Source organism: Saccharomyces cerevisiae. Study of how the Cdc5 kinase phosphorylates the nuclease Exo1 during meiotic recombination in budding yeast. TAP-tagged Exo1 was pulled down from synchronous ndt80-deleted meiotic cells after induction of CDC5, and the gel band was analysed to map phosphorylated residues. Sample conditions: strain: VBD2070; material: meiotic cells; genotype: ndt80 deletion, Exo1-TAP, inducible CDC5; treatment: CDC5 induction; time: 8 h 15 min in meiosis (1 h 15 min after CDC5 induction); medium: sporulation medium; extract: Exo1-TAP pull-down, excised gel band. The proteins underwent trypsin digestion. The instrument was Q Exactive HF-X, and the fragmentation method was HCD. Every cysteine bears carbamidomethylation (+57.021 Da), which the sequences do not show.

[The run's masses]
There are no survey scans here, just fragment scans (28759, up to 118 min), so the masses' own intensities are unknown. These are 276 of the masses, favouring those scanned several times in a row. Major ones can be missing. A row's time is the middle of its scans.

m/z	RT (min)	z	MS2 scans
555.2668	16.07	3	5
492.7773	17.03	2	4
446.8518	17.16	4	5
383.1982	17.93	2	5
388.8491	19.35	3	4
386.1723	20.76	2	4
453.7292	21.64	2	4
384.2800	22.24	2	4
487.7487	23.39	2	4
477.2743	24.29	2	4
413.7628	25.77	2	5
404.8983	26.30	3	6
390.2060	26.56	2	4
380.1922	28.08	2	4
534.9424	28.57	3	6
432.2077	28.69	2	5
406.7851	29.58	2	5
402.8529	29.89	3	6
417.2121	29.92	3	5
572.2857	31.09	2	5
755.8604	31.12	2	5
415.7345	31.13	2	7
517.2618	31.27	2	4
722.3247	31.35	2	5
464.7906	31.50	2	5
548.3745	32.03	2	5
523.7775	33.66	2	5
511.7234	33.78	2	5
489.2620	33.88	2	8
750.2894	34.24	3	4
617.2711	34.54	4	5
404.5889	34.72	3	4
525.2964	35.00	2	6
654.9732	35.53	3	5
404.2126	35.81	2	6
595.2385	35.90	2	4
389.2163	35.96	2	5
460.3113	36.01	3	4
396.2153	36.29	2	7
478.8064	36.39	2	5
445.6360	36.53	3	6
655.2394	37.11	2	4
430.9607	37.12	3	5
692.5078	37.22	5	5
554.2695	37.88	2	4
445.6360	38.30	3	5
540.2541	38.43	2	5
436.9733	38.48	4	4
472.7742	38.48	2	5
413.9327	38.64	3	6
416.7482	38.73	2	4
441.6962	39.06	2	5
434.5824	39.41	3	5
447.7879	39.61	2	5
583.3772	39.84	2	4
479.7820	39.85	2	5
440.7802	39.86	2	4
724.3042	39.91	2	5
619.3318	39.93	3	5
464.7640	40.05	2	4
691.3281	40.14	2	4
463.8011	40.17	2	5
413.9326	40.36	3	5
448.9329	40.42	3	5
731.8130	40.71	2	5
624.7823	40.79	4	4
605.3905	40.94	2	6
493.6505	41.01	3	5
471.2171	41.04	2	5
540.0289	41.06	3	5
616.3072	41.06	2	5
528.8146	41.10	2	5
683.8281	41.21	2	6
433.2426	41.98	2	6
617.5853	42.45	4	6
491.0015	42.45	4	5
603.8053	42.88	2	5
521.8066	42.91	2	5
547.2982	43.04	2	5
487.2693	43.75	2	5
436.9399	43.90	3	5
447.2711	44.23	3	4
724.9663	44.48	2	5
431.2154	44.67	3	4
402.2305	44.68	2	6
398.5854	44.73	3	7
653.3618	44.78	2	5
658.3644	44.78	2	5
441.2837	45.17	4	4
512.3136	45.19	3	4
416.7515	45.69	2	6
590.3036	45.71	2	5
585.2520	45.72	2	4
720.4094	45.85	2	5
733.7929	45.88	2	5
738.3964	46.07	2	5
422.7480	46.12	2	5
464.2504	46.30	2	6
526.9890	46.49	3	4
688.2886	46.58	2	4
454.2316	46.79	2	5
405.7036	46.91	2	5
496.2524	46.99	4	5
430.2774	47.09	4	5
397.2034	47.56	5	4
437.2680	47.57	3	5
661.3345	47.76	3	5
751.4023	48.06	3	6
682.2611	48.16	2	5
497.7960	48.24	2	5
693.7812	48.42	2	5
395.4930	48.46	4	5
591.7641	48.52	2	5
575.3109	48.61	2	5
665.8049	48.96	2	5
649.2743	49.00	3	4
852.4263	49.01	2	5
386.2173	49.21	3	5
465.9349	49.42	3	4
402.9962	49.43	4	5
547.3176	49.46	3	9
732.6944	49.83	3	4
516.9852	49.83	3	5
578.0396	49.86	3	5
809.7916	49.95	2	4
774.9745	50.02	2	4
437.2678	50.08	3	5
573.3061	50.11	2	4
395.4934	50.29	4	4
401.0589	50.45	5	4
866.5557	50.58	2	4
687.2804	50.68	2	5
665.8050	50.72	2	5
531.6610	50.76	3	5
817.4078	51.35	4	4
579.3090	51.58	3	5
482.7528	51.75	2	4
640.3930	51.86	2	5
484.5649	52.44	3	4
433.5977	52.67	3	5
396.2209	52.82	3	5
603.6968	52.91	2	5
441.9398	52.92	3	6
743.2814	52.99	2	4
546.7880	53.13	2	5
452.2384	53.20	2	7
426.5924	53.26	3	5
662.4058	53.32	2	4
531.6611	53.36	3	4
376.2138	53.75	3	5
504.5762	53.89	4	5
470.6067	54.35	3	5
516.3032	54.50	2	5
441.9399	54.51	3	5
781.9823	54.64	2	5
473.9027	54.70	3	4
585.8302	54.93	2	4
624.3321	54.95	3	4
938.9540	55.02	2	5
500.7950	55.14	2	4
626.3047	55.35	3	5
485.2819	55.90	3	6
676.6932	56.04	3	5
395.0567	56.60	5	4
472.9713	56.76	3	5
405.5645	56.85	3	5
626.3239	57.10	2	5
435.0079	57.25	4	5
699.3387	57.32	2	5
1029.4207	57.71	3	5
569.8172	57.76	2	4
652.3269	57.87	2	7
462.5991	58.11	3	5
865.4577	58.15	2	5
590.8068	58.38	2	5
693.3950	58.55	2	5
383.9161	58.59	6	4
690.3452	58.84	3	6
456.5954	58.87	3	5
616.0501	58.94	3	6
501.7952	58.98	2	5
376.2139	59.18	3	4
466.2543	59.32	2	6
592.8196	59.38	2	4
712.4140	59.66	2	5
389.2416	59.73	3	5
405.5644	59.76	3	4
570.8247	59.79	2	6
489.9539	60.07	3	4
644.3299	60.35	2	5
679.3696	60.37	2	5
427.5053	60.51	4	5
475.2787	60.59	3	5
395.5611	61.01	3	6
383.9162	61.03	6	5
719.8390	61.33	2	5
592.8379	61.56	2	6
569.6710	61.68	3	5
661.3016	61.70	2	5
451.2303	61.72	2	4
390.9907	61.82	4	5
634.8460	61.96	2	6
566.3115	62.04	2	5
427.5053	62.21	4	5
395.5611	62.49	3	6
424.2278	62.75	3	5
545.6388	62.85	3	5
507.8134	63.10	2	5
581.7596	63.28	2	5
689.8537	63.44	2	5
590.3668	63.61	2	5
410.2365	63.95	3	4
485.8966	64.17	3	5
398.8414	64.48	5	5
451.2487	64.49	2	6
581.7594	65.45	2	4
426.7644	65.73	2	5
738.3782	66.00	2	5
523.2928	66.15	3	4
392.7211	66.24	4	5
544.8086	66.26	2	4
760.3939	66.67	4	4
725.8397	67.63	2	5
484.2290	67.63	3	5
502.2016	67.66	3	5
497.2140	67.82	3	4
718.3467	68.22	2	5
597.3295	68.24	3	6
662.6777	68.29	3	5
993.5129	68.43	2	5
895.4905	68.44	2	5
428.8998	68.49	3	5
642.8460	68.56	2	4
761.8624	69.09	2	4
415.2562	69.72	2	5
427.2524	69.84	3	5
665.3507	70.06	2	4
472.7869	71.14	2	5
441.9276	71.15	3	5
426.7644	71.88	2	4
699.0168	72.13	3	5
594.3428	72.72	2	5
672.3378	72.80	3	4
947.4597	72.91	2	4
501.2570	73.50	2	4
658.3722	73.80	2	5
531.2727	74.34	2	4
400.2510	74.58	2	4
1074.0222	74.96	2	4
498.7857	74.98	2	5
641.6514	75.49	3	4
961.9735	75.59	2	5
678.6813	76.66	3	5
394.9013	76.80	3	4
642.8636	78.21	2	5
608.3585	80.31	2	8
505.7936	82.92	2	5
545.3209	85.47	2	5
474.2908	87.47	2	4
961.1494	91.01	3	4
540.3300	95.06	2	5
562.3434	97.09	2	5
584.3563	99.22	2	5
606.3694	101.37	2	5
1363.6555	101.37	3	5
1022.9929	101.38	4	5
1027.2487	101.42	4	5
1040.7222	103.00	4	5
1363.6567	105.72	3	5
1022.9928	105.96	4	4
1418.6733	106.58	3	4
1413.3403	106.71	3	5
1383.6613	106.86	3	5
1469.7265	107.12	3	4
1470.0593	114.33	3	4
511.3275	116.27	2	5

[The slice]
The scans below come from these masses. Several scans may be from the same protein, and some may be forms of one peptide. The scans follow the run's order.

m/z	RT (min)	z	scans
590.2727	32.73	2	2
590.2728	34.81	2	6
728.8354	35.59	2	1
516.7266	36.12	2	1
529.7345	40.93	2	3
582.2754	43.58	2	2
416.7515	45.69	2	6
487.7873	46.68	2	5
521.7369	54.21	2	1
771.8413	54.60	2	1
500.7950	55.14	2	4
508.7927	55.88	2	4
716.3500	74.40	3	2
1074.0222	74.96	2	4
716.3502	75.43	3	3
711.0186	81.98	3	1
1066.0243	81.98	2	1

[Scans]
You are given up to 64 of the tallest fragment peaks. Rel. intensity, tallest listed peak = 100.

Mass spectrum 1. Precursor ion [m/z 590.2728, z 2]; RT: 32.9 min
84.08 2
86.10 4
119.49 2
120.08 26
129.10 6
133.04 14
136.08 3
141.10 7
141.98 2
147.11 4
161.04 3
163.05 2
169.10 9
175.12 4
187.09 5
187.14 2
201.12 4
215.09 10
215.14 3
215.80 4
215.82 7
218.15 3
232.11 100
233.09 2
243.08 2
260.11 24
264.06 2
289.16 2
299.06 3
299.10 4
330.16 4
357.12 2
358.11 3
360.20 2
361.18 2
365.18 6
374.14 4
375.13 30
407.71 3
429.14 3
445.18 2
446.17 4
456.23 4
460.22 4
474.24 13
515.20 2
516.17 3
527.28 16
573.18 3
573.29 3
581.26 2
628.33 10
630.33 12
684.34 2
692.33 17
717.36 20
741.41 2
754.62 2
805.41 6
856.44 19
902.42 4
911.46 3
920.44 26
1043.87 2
Explained peaks: {"y1": 147.11, "y2": 218.15, "y3": 365.18, "y6": 692.33, "y7": 805.41, "y8": 920.44, "b2": 260.11, "b3": 375.13, "y1-H2O": 129.10, "y2-NH3": 201.12, "y5-CH4SO": 527.28, "y6-CH4SO": 628.33, "y8-CH4SO": 856.44, "b3-H2O": 357.12, "a1": 133.04, "a2": 232.11, "int IT-CO": 187.14, "int IT": 215.14, "int DIT": 330.16, "int PEM(+15.99)": 374.14, "int PEM(+15.99)A": 445.18, "imm K-NH3": 84.08, "imm L/I": 86.10}
Proposed sequence: CVDITPEM(+15.99)AK
Conf.: 0.99
Runners-up: none

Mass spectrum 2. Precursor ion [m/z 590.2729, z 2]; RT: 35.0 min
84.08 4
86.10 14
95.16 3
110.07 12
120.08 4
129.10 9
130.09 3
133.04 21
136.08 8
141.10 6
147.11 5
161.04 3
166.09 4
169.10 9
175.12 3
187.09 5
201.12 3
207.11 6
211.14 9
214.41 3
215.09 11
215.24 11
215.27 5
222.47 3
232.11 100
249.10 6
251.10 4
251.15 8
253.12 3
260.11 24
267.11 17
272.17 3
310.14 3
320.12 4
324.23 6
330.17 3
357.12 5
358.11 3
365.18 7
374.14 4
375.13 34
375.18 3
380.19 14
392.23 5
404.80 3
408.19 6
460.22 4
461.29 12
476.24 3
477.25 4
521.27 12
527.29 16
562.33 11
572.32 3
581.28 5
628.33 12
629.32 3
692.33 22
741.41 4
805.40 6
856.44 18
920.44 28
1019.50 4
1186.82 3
The same precursor as scan 1, but 2 min later. Shared peaks include scan 1's b2, b3, y1, y3, y6, y7 and y8.
Explained peaks: {"y1": 147.11, "y3": 365.18, "y6": 692.33, "y7": 805.40, "y8": 920.44, "y9": 1019.50, "b2": 260.11, "b3": 375.13, "y1-H2O": 129.10, "y1-NH3": 130.09, "y2-NH3": 201.12, "y6-CH4SO": 628.33, "y7-CH4SO": 741.41, "y8-CH4SO": 856.44, "b3-H2O": 357.12, "a1": 133.04, "a2": 232.11, "parent-H2O^2+": 581.28, "int DIT": 330.17, "int PEM(+15.99)": 374.14, "imm K-NH3": 84.08, "imm L/I": 86.10}
Proposed sequence: CVDITPEM(+15.99)AK
Conf.: 0.99
Runners-up: none

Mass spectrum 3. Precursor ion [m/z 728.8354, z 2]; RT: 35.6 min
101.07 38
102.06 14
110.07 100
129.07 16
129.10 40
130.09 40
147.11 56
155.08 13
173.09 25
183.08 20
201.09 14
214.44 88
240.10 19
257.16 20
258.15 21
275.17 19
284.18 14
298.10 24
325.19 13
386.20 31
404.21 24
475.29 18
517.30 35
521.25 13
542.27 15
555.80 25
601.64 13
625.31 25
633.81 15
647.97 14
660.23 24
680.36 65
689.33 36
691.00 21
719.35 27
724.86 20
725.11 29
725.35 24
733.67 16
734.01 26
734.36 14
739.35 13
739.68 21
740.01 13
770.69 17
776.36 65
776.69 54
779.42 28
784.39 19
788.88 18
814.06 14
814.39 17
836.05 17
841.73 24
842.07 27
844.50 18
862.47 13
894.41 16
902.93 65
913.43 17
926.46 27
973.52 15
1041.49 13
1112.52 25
Explained peaks: {"y1": 147.11, "y2": 275.17, "y3": 404.21, "y4": 517.30, "y5": 680.36, "y6": 779.42, "y7": 926.46, "b2": 201.09, "y1-H2O": 129.10, "y1-NH3": 130.09, "y2-H2O": 257.16, "y2-NH3": 258.15, "y3-H2O": 386.20, "b2-H2O": 183.08, "b3-H2O": 298.10, "b6-H2O": 660.23, "a1": 102.06, "a2": 173.09, "imm Q": 101.07}
Proposed sequence: EADSQM(+15.99)VYLEQK
Conf.: 0.99
Runners-up: none

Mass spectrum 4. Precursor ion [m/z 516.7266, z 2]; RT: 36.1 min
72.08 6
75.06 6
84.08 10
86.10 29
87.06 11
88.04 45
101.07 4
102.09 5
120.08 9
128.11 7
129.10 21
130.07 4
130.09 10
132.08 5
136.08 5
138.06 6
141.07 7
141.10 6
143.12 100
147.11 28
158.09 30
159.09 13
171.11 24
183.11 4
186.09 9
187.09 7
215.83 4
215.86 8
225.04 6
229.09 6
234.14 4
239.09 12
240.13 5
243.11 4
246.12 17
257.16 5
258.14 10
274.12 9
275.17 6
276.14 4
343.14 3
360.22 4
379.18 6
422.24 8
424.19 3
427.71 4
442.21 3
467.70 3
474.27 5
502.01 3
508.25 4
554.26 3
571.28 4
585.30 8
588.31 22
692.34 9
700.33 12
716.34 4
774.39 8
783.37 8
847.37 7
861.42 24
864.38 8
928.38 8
Explained peaks: {"y1": 147.11, "y2": 275.17, "y3": 422.24, "y4": 585.30, "y5": 700.33, "y6": 847.37, "y6^2+": 424.19, "b2": 186.09, "y1-H2O": 129.10, "y1-NH3": 130.09, "y2-H2O": 257.16, "y2-NH3": 258.14, "y6-CH4SO": 783.37, "a1": 87.06, "a2": 158.09, "imm K-NH3": 84.08, "imm D": 88.04, "imm Q": 101.07, "imm F": 120.08, "imm Y": 136.08}
Proposed sequence: NAM(+15.99)DYFQK
Conf.: 0.99
Runners-up: none

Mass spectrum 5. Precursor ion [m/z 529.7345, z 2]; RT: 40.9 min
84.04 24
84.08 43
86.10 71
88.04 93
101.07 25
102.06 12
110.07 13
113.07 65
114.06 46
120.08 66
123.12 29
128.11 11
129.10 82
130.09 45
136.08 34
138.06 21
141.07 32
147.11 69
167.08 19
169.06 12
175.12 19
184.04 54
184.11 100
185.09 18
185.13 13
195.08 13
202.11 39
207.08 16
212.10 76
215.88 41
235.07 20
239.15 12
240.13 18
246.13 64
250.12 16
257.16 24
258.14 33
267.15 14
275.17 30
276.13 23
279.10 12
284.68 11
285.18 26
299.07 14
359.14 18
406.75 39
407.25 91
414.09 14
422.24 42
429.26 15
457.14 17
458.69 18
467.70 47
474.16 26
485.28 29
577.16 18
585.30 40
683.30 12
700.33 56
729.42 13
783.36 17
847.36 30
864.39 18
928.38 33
Relative to scan 4, this peptide measures about 26.02 Da heavier. Shared peaks include scan 4's y1, y2, y3, y4, y5 and y6. Shifted by that mass: that scan's b2 to 212.10.
Explained peaks: {"y1": 147.11, "y2": 275.17, "y3": 422.24, "y4": 585.30, "y5": 700.33, "y6": 847.36, "b1": 141.07, "b2": 212.10, "b3": 359.14, "b4": 474.16, "y1-H2O": 129.10, "y1-NH3": 130.09, "y2-H2O": 257.16, "y2-NH3": 258.14, "y5-NH3": 683.30, "y6-CH4SO": 783.36, "b2-NH3": 195.08, "b4-NH3": 457.14, "a1": 113.07, "a2": 184.11, "imm Q-NH3": 84.04, "imm K-NH3": 84.08, "imm D": 88.04, "imm Q": 101.07, "imm F": 120.08, "imm Y": 136.08}
Proposed sequence: (+26.02)-NAM(+15.99)DYFQK
Conf.: 0.85
Runners-up: none

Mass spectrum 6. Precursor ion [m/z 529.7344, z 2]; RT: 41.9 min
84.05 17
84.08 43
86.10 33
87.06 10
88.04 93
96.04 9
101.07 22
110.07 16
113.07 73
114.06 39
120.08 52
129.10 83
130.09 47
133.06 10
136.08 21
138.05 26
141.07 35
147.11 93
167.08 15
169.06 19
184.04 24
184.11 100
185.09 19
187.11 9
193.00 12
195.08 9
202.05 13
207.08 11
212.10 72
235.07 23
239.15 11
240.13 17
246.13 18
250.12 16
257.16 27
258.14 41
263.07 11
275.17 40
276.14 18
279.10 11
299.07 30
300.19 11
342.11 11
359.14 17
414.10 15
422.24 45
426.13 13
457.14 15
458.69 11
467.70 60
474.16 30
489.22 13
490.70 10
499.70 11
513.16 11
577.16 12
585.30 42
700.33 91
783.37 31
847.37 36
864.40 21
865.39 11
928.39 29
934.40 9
Same precursor as scan 5. Recurring here: scan 5's b3, b4, y1, y2, y3, y4, y5 and y6.
Explained peaks: {"y1": 147.11, "y2": 275.17, "y3": 422.24, "y4": 585.30, "y5": 700.33, "y6": 847.37, "b1": 141.07, "b2": 212.10, "b3": 359.14, "b4": 474.16, "y1-H2O": 129.10, "y1-NH3": 130.09, "y2-H2O": 257.16, "y2-NH3": 258.14, "y6-CH4SO": 783.37, "b2-NH3": 195.08, "b3-NH3": 342.11, "b4-NH3": 457.14, "a1": 113.07, "a2": 184.11, "int M(+15.99)D": 263.07, "int FQ": 276.14, "int DY": 279.10, "int M(+15.99)DY": 426.13, "imm Q-NH3": 84.05, "imm K-NH3": 84.08, "imm N": 87.06, "imm D": 88.04, "imm Q": 101.07, "imm F": 120.08, "imm Y": 136.08}
Proposed sequence: (+26.02)-NAM(+15.99)DYFQK
Conf.: 0.80
Runners-up: none

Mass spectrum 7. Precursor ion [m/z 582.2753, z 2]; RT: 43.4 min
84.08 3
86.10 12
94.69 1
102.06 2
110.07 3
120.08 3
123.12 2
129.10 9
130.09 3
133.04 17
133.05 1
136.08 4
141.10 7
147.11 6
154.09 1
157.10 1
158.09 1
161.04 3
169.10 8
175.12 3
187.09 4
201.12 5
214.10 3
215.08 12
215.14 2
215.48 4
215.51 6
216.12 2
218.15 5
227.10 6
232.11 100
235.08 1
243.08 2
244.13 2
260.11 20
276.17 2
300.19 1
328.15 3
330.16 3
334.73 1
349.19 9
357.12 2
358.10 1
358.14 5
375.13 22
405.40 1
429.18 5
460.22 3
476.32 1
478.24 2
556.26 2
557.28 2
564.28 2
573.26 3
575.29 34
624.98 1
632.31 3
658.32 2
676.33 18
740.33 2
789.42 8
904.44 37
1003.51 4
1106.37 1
Against scan 1, this peptide measures about 15.99 Da lighter. Recurring here: that scan's b2, b3, y1 and y2. Shifted by that mass: scan 1's y3 to 349.19, y6 to 676.33, y7 to 789.42, y8 to 904.44.
Explained peaks: {"y1": 147.11, "y2": 218.15, "y3": 349.19, "y4": 478.24, "y5": 575.29, "y6": 676.33, "y7": 789.42, "y8": 904.44, "y9": 1003.51, "b2": 260.11, "b3": 375.13, "y1-H2O": 129.10, "y1-NH3": 130.09, "y2-NH3": 201.12, "y4-H2O": 460.22, "y5-H2O": 557.28, "y6-H2O": 658.32, "b3-H2O": 357.12, "a1": 133.04, "a2": 232.11, "int IT": 215.14, "int PE": 227.10, "int TPE": 328.15, "int DIT": 330.16, "int PEM": 358.14, "int PEMA": 429.18, "imm K-NH3": 84.08, "imm L/I": 86.10, "imm E": 102.06}
Proposed sequence: CVDITPEMAK
Conf.: 0.99
Runners-up: none

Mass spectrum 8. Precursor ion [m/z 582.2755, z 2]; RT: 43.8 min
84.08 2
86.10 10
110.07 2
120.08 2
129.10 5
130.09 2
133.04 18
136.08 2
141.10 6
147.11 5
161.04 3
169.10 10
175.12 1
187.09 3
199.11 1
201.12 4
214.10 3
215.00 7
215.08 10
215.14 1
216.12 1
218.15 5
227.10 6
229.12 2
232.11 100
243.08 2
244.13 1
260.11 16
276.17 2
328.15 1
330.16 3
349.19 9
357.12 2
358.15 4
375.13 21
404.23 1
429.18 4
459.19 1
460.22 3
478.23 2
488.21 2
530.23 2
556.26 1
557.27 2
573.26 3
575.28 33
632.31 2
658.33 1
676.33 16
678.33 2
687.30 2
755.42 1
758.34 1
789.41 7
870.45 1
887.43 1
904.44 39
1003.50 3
The same precursor as scan 7 and at about the same time. The peaks in common include scan 7's y2, y3, y4, y5, y6, y7, y8 and y9.
Explained peaks: {"y1": 147.11, "y2": 218.15, "y3": 349.19, "y4": 478.23, "y5": 575.28, "y6": 676.33, "y7": 789.41, "y8": 904.44, "y9": 1003.50, "b2": 260.11, "b3": 375.13, "b4": 488.21, "y1-H2O": 129.10, "y1-NH3": 130.09, "y2-NH3": 201.12, "y4-H2O": 460.22, "y5-H2O": 557.27, "y6-H2O": 658.33, "b3-H2O": 357.12, "a1": 133.04, "a2": 232.11, "parent-H2O^2+": 573.26, "int TP": 199.11, "int IT": 215.14, "int PE": 227.10, "int DI": 229.12, "int TPE": 328.15, "int DIT": 330.16, "int PEMA": 429.18, "int TPEM": 459.19, "imm K-NH3": 84.08, "imm L/I": 86.10}
Proposed sequence: CVDITPEMAK
Conf.: 0.99
Runners-up: none

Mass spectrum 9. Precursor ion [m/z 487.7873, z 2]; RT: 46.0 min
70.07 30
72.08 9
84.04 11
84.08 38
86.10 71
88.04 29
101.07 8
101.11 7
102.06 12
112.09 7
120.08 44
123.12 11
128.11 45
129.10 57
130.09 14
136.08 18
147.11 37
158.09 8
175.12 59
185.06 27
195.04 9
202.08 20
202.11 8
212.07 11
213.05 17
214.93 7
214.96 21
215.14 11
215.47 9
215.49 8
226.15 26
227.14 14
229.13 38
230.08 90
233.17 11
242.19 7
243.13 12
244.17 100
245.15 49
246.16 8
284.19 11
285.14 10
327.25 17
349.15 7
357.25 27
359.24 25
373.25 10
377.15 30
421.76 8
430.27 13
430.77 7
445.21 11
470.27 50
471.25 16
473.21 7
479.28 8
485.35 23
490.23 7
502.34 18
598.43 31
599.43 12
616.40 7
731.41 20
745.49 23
Explained peaks: {"y1": 147.11, "y2": 244.17, "y3": 357.25, "y4": 485.35, "y5": 598.43, "y6": 745.49, "y6^2+": 373.25, "y7^2+": 430.27, "b2": 230.08, "b3": 377.15, "b4": 490.23, "b6": 731.41, "y1-H2O": 129.10, "y1-NH3": 130.09, "y2-H2O": 226.15, "y2-NH3": 227.14, "y7-NH3^2+": 421.76, "b2-H2O": 212.07, "b2-NH3": 213.05, "b4-NH3": 473.21, "a1": 88.04, "a2": 202.08, "a3": 349.15, "parent-NH3^2+": 479.28, "int IK": 242.19, "int FIKL": 502.34, "imm P": 70.07, "imm K-NH3": 84.08, "imm L/I": 86.10, "imm K": 101.11, "imm F": 120.08}
Proposed sequence: DNFIKLPK
Conf.: 0.99
Runners-up: none

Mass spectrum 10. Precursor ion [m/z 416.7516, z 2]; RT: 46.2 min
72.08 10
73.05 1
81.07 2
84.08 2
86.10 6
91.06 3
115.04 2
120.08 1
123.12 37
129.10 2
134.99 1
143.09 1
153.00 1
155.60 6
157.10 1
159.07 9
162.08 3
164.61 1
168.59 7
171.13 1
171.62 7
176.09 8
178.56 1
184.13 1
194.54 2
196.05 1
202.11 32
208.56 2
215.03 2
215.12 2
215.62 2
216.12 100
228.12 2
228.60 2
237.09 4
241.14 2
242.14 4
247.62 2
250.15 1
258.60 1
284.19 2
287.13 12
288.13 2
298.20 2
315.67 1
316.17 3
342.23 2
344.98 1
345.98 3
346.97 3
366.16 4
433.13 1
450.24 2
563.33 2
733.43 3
Explained peaks: {"y4": 450.24, "y5": 563.33, "y7": 733.43, "b2": 157.10, "a2": 129.10, "imm V": 72.08, "imm K-NH3": 84.08, "imm L/I": 86.10}
Proposed sequence: VGLITAMK
Conf.: 0.90
Runners-up: none

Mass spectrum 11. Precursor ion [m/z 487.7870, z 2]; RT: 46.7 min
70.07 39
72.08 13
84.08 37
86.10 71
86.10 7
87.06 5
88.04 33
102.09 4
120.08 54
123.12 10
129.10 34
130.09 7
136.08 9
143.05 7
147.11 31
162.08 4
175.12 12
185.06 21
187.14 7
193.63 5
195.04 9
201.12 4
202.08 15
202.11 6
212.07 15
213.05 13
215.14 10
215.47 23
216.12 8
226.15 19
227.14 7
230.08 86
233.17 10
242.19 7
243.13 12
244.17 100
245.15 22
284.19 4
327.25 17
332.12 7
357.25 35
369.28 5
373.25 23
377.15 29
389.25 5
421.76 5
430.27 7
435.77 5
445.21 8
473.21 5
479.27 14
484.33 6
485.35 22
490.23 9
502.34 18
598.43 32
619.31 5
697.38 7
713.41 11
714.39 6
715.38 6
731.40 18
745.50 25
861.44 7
The same precursor as scan 9. Recurring here: scan 9's y1, y2, y3, y4, y5, y6, y6^2+ and y7^2+.
Explained peaks: {"y1": 147.11, "y2": 244.17, "y3": 357.25, "y4": 485.35, "y5": 598.43, "y6": 745.50, "y6^2+": 373.25, "y7^2+": 430.27, "b2": 230.08, "b3": 377.15, "b4": 490.23, "b6": 731.40, "y1-H2O": 129.10, "y1-NH3": 130.09, "y2-H2O": 226.15, "y2-NH3": 227.14, "y7-NH3^2+": 421.76, "b2-H2O": 212.07, "b2-NH3": 213.05, "b4-NH3": 473.21, "a1": 88.04, "a2": 202.08, "parent-NH3^2+": 479.27, "int IK": 242.19, "int FIK": 389.25, "int FIKL": 502.34, "imm P": 70.07, "imm K-NH3": 84.08, "imm L/I": 86.10, "imm N": 87.06, "imm F": 120.08}
Proposed sequence: DNFIKLPK
Conf.: 0.99
Runners-up: none

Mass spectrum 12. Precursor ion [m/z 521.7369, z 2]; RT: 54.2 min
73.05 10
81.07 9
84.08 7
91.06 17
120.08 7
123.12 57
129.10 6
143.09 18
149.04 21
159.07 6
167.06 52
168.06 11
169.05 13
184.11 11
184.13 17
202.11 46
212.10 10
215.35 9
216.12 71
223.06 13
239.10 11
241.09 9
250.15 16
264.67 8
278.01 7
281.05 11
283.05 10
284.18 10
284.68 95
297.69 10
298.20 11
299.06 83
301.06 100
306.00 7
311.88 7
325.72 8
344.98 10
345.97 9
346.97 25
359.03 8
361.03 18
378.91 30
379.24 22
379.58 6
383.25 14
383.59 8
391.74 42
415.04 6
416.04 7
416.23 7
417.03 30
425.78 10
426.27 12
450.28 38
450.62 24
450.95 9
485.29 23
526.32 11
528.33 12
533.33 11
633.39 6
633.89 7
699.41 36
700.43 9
Explained peaks: -
Proposed sequence: unknown

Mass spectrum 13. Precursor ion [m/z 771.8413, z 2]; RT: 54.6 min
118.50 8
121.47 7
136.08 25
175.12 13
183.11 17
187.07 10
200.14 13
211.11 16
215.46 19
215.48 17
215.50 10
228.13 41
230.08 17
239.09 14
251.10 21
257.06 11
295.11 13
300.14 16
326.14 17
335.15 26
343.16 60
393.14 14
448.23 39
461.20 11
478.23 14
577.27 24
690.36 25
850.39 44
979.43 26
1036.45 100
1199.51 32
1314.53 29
Explained peaks: {"y1": 175.12, "y2": 335.15, "y3": 448.23, "y4": 577.27, "y5": 690.36, "y6": 850.39, "y7": 979.43, "y8": 1036.45, "y9": 1199.51, "y10": 1314.53, "b2": 228.13, "b3": 343.16, "b2-NH3": 211.11, "b3-NH3": 326.14, "a2": 200.14, "int GE": 187.07, "int ND": 230.08, "imm Y": 136.08}
Proposed sequence: LNDYGECLEICR with an M+1 precursor
Conf.: 0.99
Runners-up: none

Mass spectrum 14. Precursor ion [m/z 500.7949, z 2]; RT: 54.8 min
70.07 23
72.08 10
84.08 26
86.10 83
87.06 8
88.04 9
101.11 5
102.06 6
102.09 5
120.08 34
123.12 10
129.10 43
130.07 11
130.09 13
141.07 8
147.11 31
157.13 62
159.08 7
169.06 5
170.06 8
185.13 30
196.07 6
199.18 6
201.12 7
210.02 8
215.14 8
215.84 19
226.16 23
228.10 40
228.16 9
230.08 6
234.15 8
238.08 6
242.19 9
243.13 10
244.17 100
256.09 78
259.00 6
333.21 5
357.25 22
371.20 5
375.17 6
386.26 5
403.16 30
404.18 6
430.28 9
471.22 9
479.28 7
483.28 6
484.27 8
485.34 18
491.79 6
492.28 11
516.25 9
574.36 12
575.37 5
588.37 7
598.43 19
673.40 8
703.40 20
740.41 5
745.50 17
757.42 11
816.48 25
Relative to scan 9, the neutral mass is about 26.02 Da heavier. Recurring here: that scan's y1, y2, y3, y4, y5, y6 and y7^2+. Shifted by that mass: that scan's b2 to 256.09, b3 to 403.16, b4 to 516.25, b6 to 757.42.
Explained peaks: {"y1": 147.11, "y2": 244.17, "y3": 357.25, "y4": 485.34, "y5": 598.43, "y6": 745.50, "y7^2+": 430.28, "b2": 256.09, "b3": 403.16, "b4": 516.25, "b6": 757.42, "y1-H2O": 129.10, "y1-NH3": 130.09, "y2-H2O": 226.16, "b2-H2O": 238.08, "a2": 228.10, "a3": 375.17, "parent-H2O^2+": 491.79, "parent-NH3^2+": 492.28, "int IK": 242.19, "imm P": 70.07, "imm K-NH3": 84.08, "imm L/I": 86.10, "imm N": 87.06, "imm D": 88.04, "imm K": 101.11, "imm F": 120.08}
Proposed sequence: (+26.02)-DNFIKLPK
Conf.: 0.85
Runners-up: none

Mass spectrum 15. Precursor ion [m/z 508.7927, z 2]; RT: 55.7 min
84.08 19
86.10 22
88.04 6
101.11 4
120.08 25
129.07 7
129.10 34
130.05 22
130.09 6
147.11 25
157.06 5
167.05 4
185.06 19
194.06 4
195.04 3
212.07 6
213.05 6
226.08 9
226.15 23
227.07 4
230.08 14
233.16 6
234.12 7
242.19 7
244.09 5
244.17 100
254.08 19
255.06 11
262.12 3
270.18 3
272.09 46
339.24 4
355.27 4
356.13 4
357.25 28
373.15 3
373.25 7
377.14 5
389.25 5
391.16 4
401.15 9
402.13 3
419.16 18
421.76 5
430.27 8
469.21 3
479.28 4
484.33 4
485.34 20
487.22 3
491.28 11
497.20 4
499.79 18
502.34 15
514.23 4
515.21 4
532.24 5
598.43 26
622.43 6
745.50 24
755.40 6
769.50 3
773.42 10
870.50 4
Compared with scan 9, this peptide measures about 42.01 Da heavier. The peaks in common include scan 9's y1, y2, y3, y4, y5, y6, y6^2+ and y7^2+. Moved by the same mass: that scan's b2 to 272.09, b3 to 419.16, b4 to 532.24, b6 to 773.42.
Explained peaks: {"y1": 147.11, "y2": 244.17, "y3": 357.25, "y4": 485.34, "y5": 598.43, "y6": 745.50, "y6^2+": 373.25, "y7^2+": 430.27, "b2": 272.09, "b3": 419.16, "b4": 532.24, "b6": 773.42, "y1-H2O": 129.10, "y1-NH3": 130.09, "y2-H2O": 226.15, "y3-H2O": 339.24, "y7-NH3^2+": 421.76, "b2-H2O": 254.08, "b2-NH3": 255.06, "b3-H2O": 401.15, "b3-NH3": 402.13, "b4-H2O": 514.23, "b4-NH3": 515.21, "a1": 130.05, "a2": 244.09, "a3": 391.16, "parent-H2O^2+": 499.79, "int NF-CO": 234.12, "int IK": 242.19, "int NF": 262.12, "int IKL": 355.27, "int FIK": 389.25, "int FIKL": 502.34, "imm K-NH3": 84.08, "imm L/I": 86.10, "imm D": 88.04, "imm K": 101.11, "imm F": 120.08}
Proposed sequence: (+42.01)-DNFIKLPK
Conf.: 0.80
Runners-up: none

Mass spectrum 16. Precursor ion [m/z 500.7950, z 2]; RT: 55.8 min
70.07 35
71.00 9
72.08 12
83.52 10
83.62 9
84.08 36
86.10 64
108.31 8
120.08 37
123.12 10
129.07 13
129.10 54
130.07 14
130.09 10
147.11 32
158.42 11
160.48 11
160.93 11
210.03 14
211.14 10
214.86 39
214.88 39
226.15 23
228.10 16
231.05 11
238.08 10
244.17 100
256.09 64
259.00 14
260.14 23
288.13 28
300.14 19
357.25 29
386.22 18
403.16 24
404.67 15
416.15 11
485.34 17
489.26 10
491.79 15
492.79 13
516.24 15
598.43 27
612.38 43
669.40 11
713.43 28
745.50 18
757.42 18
The same precursor as scan 14. Shared peaks include scan 14's b4, b6, y1, y2, y3, y4, y5 and y6.
Explained peaks: {"y1": 147.11, "y2": 244.17, "y3": 357.25, "y4": 485.34, "y5": 598.43, "y6": 745.50, "b2": 256.09, "b3": 403.16, "b4": 516.24, "b6": 757.42, "y1-H2O": 129.10, "y1-NH3": 130.09, "y2-H2O": 226.15, "b2-H2O": 238.08, "a2": 228.10, "parent-H2O^2+": 491.79, "int LP": 211.14, "imm P": 70.07, "imm K-NH3": 84.08, "imm L/I": 86.10, "imm F": 120.08}
Proposed sequence: (+26.02)-DNFIKLPK
Conf.: 0.85
Runners-up: none

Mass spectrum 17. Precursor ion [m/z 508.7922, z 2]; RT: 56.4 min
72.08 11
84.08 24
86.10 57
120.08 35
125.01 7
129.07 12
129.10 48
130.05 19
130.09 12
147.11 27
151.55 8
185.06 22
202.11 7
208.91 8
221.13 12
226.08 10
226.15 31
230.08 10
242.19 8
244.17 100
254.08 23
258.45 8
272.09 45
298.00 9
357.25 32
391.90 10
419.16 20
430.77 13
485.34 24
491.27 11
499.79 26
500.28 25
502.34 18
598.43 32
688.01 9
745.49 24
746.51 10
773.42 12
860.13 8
Compared with scan 9, this peptide measures about 42.01 Da heavier. Recurring here: scan 9's y1, y2, y3, y4, y5 and y6. Shifted by that mass: that scan's b2 to 272.09, b3 to 419.16, b6 to 773.42.
Explained peaks: {"y1": 147.11, "y2": 244.17, "y3": 357.25, "y4": 485.34, "y5": 598.43, "y6": 745.49, "b2": 272.09, "b3": 419.16, "b6": 773.42, "y1-H2O": 129.10, "y1-NH3": 130.09, "y2-H2O": 226.15, "b2-H2O": 254.08, "a1": 130.05, "parent-H2O^2+": 499.79, "parent-NH3^2+": 500.28, "int IK": 242.19, "int FIKL": 502.34, "imm K-NH3": 84.08, "imm L/I": 86.10, "imm F": 120.08}
Proposed sequence: (+42.01)-DNFIKLPK
Conf.: 0.85
Runners-up: none

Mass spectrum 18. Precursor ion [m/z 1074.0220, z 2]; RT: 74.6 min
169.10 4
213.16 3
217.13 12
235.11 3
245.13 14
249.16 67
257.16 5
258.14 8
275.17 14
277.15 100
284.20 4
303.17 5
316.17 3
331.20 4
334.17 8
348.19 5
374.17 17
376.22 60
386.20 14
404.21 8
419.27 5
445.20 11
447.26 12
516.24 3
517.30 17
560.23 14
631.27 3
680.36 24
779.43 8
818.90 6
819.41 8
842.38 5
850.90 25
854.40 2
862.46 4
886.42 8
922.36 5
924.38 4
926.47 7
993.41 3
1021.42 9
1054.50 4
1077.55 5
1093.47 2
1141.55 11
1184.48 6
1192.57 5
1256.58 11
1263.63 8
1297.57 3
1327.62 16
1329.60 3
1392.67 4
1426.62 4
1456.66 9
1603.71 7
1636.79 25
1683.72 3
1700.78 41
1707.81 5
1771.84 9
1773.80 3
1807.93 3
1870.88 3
Relative to scan 3, the neutral mass is about 690.37 Da heavier. Recurring here: that scan's y2, y3, y4, y5, y6 and y7.
Explained peaks: {"y2": 275.17, "y3": 404.21, "y4": 517.30, "y5": 680.36, "y6": 779.43, "y7": 926.47, "y8": 1054.50, "y9": 1141.55, "y10": 1256.58, "y11": 1327.62, "y12": 1456.66, "y13": 1603.71, "y14": 1700.78, "y14^2+": 850.90, "y15": 1771.84, "y15^2+": 886.42, "y16": 1870.88, "b2": 277.15, "b3": 376.22, "b4": 447.26, "y2-H2O": 257.16, "y2-NH3": 258.14, "y3-H2O": 386.20, "y11-CH4SO": 1263.63, "y12-CH4SO": 1392.67, "y14-CH4SO": 1636.79, "y14-CH4SO^2+": 818.90, "y14-NH3^2+": 842.38, "a2": 249.16, "a4": 419.27, "int AP": 169.10, "int IV": 213.16, "int PF-CO": 217.13, "int PF": 245.13, "int IVA": 284.20, "int APF": 316.17, "int PFE": 374.17, "int APFE": 445.20, "int PFEAD": 560.23, "y14-CH4SO^2+ M+1": 819.41}
Proposed sequence: YIVAPFEADSQM(+15.99)VYLEQK
Conf.: 0.99
Runners-up: none

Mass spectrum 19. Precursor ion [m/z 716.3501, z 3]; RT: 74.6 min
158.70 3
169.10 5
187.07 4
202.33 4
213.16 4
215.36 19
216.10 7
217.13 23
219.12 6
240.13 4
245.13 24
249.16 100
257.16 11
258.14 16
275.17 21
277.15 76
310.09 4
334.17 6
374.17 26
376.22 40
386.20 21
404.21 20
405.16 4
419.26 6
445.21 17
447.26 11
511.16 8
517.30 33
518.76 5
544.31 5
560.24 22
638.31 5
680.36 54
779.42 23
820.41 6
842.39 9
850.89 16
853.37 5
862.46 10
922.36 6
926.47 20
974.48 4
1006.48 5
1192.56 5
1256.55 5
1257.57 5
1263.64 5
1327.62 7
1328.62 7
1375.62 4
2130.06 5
The same neutral mass as scan 18, in a different charge state and at about the same time. The peaks in common include scan 18's y2, y3, y4, y5, y6, y7, y11 and y14^2+.
Explained peaks: {"y2": 275.17, "y3": 404.21, "y4": 517.30, "y5": 680.36, "y6": 779.42, "y7": 926.47, "y11": 1327.62, "y14^2+": 850.89, "b2": 277.15, "b3": 376.22, "b4": 447.26, "b5": 544.31, "b7": 820.41, "b9": 1006.48, "y2-H2O": 257.16, "y2-NH3": 258.14, "y3-H2O": 386.20, "y7-CH4SO": 862.46, "y8-H2O^2+": 518.76, "y14-NH3^2+": 842.39, "a2": 249.16, "a4": 419.26, "int AP": 169.10, "int AD": 187.07, "int IV": 213.16, "int SQ": 216.10, "int PF-CO": 217.13, "int PF": 245.13, "int PFE": 374.17, "int APFE": 445.21, "int PFEAD": 560.24, "y11 M+1": 1328.62}
Proposed sequence: YIVAPFEADSQM(+15.99)VYLEQK
Conf.: 0.99
Runners-up: none

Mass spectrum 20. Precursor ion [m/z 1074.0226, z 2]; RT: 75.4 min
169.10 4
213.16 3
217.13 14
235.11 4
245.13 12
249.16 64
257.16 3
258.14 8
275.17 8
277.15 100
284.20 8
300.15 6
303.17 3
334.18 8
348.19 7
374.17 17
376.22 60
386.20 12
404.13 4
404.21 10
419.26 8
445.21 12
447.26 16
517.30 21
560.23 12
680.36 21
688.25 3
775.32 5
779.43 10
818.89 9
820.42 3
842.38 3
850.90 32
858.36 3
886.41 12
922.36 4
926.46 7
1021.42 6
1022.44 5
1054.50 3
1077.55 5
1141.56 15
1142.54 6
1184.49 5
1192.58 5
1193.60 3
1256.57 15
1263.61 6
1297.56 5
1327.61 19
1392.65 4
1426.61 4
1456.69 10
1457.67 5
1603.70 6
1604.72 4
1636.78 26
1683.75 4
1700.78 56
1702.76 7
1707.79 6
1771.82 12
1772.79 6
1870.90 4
The same precursor as scan 18. The peaks in common include scan 18's y9, y10, y11, y14, y14^2+, y15, y15^2+ and y16.
Explained peaks: {"y2": 275.17, "y3": 404.21, "y4": 517.30, "y5": 680.36, "y6": 779.43, "y7": 926.46, "y9": 1141.56, "y10": 1256.57, "y11": 1327.61, "y14": 1700.78, "y14^2+": 850.90, "y15": 1771.82, "y15^2+": 886.41, "y16": 1870.90, "b2": 277.15, "b3": 376.22, "b4": 447.26, "b7": 820.42, "y2-NH3": 258.14, "y3-H2O": 386.20, "y10-CH4SO": 1192.58, "y14-CH4SO": 1636.78, "y14-NH3": 1683.75, "y14-CH4SO^2+": 818.89, "y14-NH3^2+": 842.38, "a2": 249.16, "a4": 419.26, "int AP": 169.10, "int IV": 213.16, "int PF-CO": 217.13, "int PF": 245.13, "int IVA": 284.20, "int PFE": 374.17, "int APFE": 445.21, "int PFEAD": 560.23}
Proposed sequence: YIVAPFEADSQM(+15.99)VYLEQK
Conf.: 0.99
Runners-up: none

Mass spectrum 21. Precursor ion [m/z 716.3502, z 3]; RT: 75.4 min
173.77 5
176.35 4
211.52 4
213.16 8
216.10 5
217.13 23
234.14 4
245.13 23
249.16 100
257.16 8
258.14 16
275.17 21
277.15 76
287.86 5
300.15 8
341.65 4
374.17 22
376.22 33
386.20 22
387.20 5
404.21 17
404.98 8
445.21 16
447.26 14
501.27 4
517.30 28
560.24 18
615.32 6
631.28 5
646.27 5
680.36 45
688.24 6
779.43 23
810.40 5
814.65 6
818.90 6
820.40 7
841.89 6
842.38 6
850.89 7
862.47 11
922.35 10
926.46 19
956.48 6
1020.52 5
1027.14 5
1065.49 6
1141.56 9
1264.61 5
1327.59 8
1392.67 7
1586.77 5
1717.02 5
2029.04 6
The same precursor as scan 19. The peaks in common include scan 19's b4, y2, y3, y4, y5, y6, y7 and y14^2+.
Explained peaks: {"y2": 275.17, "y3": 404.21, "y4": 517.30, "y5": 680.36, "y6": 779.43, "y7": 926.46, "y9": 1141.56, "y14^2+": 850.89, "b2": 277.15, "b3": 376.22, "b4": 447.26, "y2-H2O": 257.16, "y2-NH3": 258.14, "y3-H2O": 386.20, "y7-CH4SO": 862.47, "y12-CH4SO": 1392.67, "y14-CH4SO^2+": 818.90, "y14-H2O^2+": 841.89, "y14-NH3^2+": 842.38, "a2": 249.16, "int IV": 213.16, "int SQ": 216.10, "int PF-CO": 217.13, "int PF": 245.13, "int PFE": 374.17, "int APFE": 445.21, "int PFEAD": 560.24}
Proposed sequence: YIVAPFEADSQM(+15.99)VYLEQK
Conf.: 0.99
Runners-up: none

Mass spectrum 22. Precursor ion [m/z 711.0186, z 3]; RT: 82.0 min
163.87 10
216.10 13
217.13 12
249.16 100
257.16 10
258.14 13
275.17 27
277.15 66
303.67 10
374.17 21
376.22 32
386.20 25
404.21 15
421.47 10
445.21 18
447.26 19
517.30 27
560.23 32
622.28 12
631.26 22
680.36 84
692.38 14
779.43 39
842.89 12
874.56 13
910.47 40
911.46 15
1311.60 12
Relative to scan 19, the neutral mass is about 15.99 Da lighter. Recurring here: scan 19's b2, b3, b4, y2, y3, y4, y5 and y6. Shifted by that mass, divided by the ion's charge: scan 19's y7 to 910.47, y14^2+ to 842.89.
Explained peaks: {"y2": 275.17, "y3": 404.21, "y4": 517.30, "y5": 680.36, "y6": 779.43, "y7": 910.47, "y14^2+": 842.89, "b2": 277.15, "b3": 376.22, "b4": 447.26, "y2-NH3": 258.14, "y3-H2O": 386.20, "a2": 249.16, "int SQ": 216.10, "int PFE": 374.17, "int APFE": 445.21, "int PFEAD": 560.23}
Proposed sequence: YIVAPFEADSQMVYLEQK
Conf.: 0.99
Runners-up: none

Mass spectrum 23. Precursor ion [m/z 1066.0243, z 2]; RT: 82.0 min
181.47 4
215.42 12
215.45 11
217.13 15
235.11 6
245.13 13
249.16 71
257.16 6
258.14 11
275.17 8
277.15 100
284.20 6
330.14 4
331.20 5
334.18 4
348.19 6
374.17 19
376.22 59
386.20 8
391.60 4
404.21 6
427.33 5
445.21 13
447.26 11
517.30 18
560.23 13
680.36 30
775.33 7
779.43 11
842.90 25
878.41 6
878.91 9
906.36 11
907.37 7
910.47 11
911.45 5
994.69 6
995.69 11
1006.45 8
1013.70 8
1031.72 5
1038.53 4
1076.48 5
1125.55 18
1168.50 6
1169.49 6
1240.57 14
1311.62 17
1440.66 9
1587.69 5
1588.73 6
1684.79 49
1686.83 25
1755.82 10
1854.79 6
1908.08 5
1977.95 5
Same neutral mass as scan 22, at another charge and at about the same time. The peaks in common include scan 22's b4, y2, y3, y4, y5, y6, y7 and y14^2+.
Explained peaks: {"y2": 275.17, "y3": 404.21, "y4": 517.30, "y5": 680.36, "y6": 779.43, "y7": 910.47, "y8": 1038.53, "y9": 1125.55, "y10": 1240.57, "y11": 1311.62, "y12": 1440.66, "y14": 1684.79, "y14^2+": 842.90, "y15": 1755.82, "y15^2+": 878.41, "b2": 277.15, "b3": 376.22, "b4": 447.26, "y2-H2O": 257.16, "y2-NH3": 258.14, "y3-H2O": 386.20, "a2": 249.16, "int PF-CO": 217.13, "int PF": 245.13, "int IVA": 284.20, "int PFE": 374.17, "int APFE": 445.21, "int PFEAD": 560.23, "y15^2+ M+1": 878.91}
Proposed sequence: YIVAPFEADSQMVYLEQK
Conf.: 0.99
Runners-up: none

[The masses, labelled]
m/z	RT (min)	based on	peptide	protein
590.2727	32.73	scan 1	CVDITPEM(+15.99)AK	EXO1
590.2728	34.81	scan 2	CVDITPEM(+15.99)AK	EXO1
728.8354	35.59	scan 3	EADSQM(+15.99)VYLEQK	EXO1
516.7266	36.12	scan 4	NAM(+15.99)DYFQK	EXO1
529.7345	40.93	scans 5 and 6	(+26.02)-NAM(+15.99)DYFQK	EXO1
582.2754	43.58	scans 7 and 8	CVDITPEMAK	EXO1
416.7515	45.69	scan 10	VGLITAMK	EXO1
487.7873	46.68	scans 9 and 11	DNFIKLPK	EXO1
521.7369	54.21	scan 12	not assigned	-
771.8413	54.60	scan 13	LNDYGECLEICR with an M+1 precursor	EXO1
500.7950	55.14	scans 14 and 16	(+26.02)-DNFIKLPK	EXO1
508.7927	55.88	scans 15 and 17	(+42.01)-DNFIKLPK	EXO1
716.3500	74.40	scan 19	YIVAPFEADSQM(+15.99)VYLEQK	EXO1
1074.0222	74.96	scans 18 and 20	YIVAPFEADSQM(+15.99)VYLEQK	EXO1
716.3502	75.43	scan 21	YIVAPFEADSQM(+15.99)VYLEQK	EXO1
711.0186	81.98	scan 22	YIVAPFEADSQMVYLEQK	EXO1
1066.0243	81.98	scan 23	YIVAPFEADSQMVYLEQK	EXO1

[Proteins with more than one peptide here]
- Scans 1, 2, 3, 4, 5, 7, 8, 9, 10, 11, 13, 14, 16, 17, 18, 19, 20, 21, 22 and 23: 7 peptides of Exodeoxyribonuclease 1 (EXO1, P39875). These scans cover residues 114-131, 144-161, 186-205 and 235-242 of its 702 residues. Scans 6 and 15 may belong here too.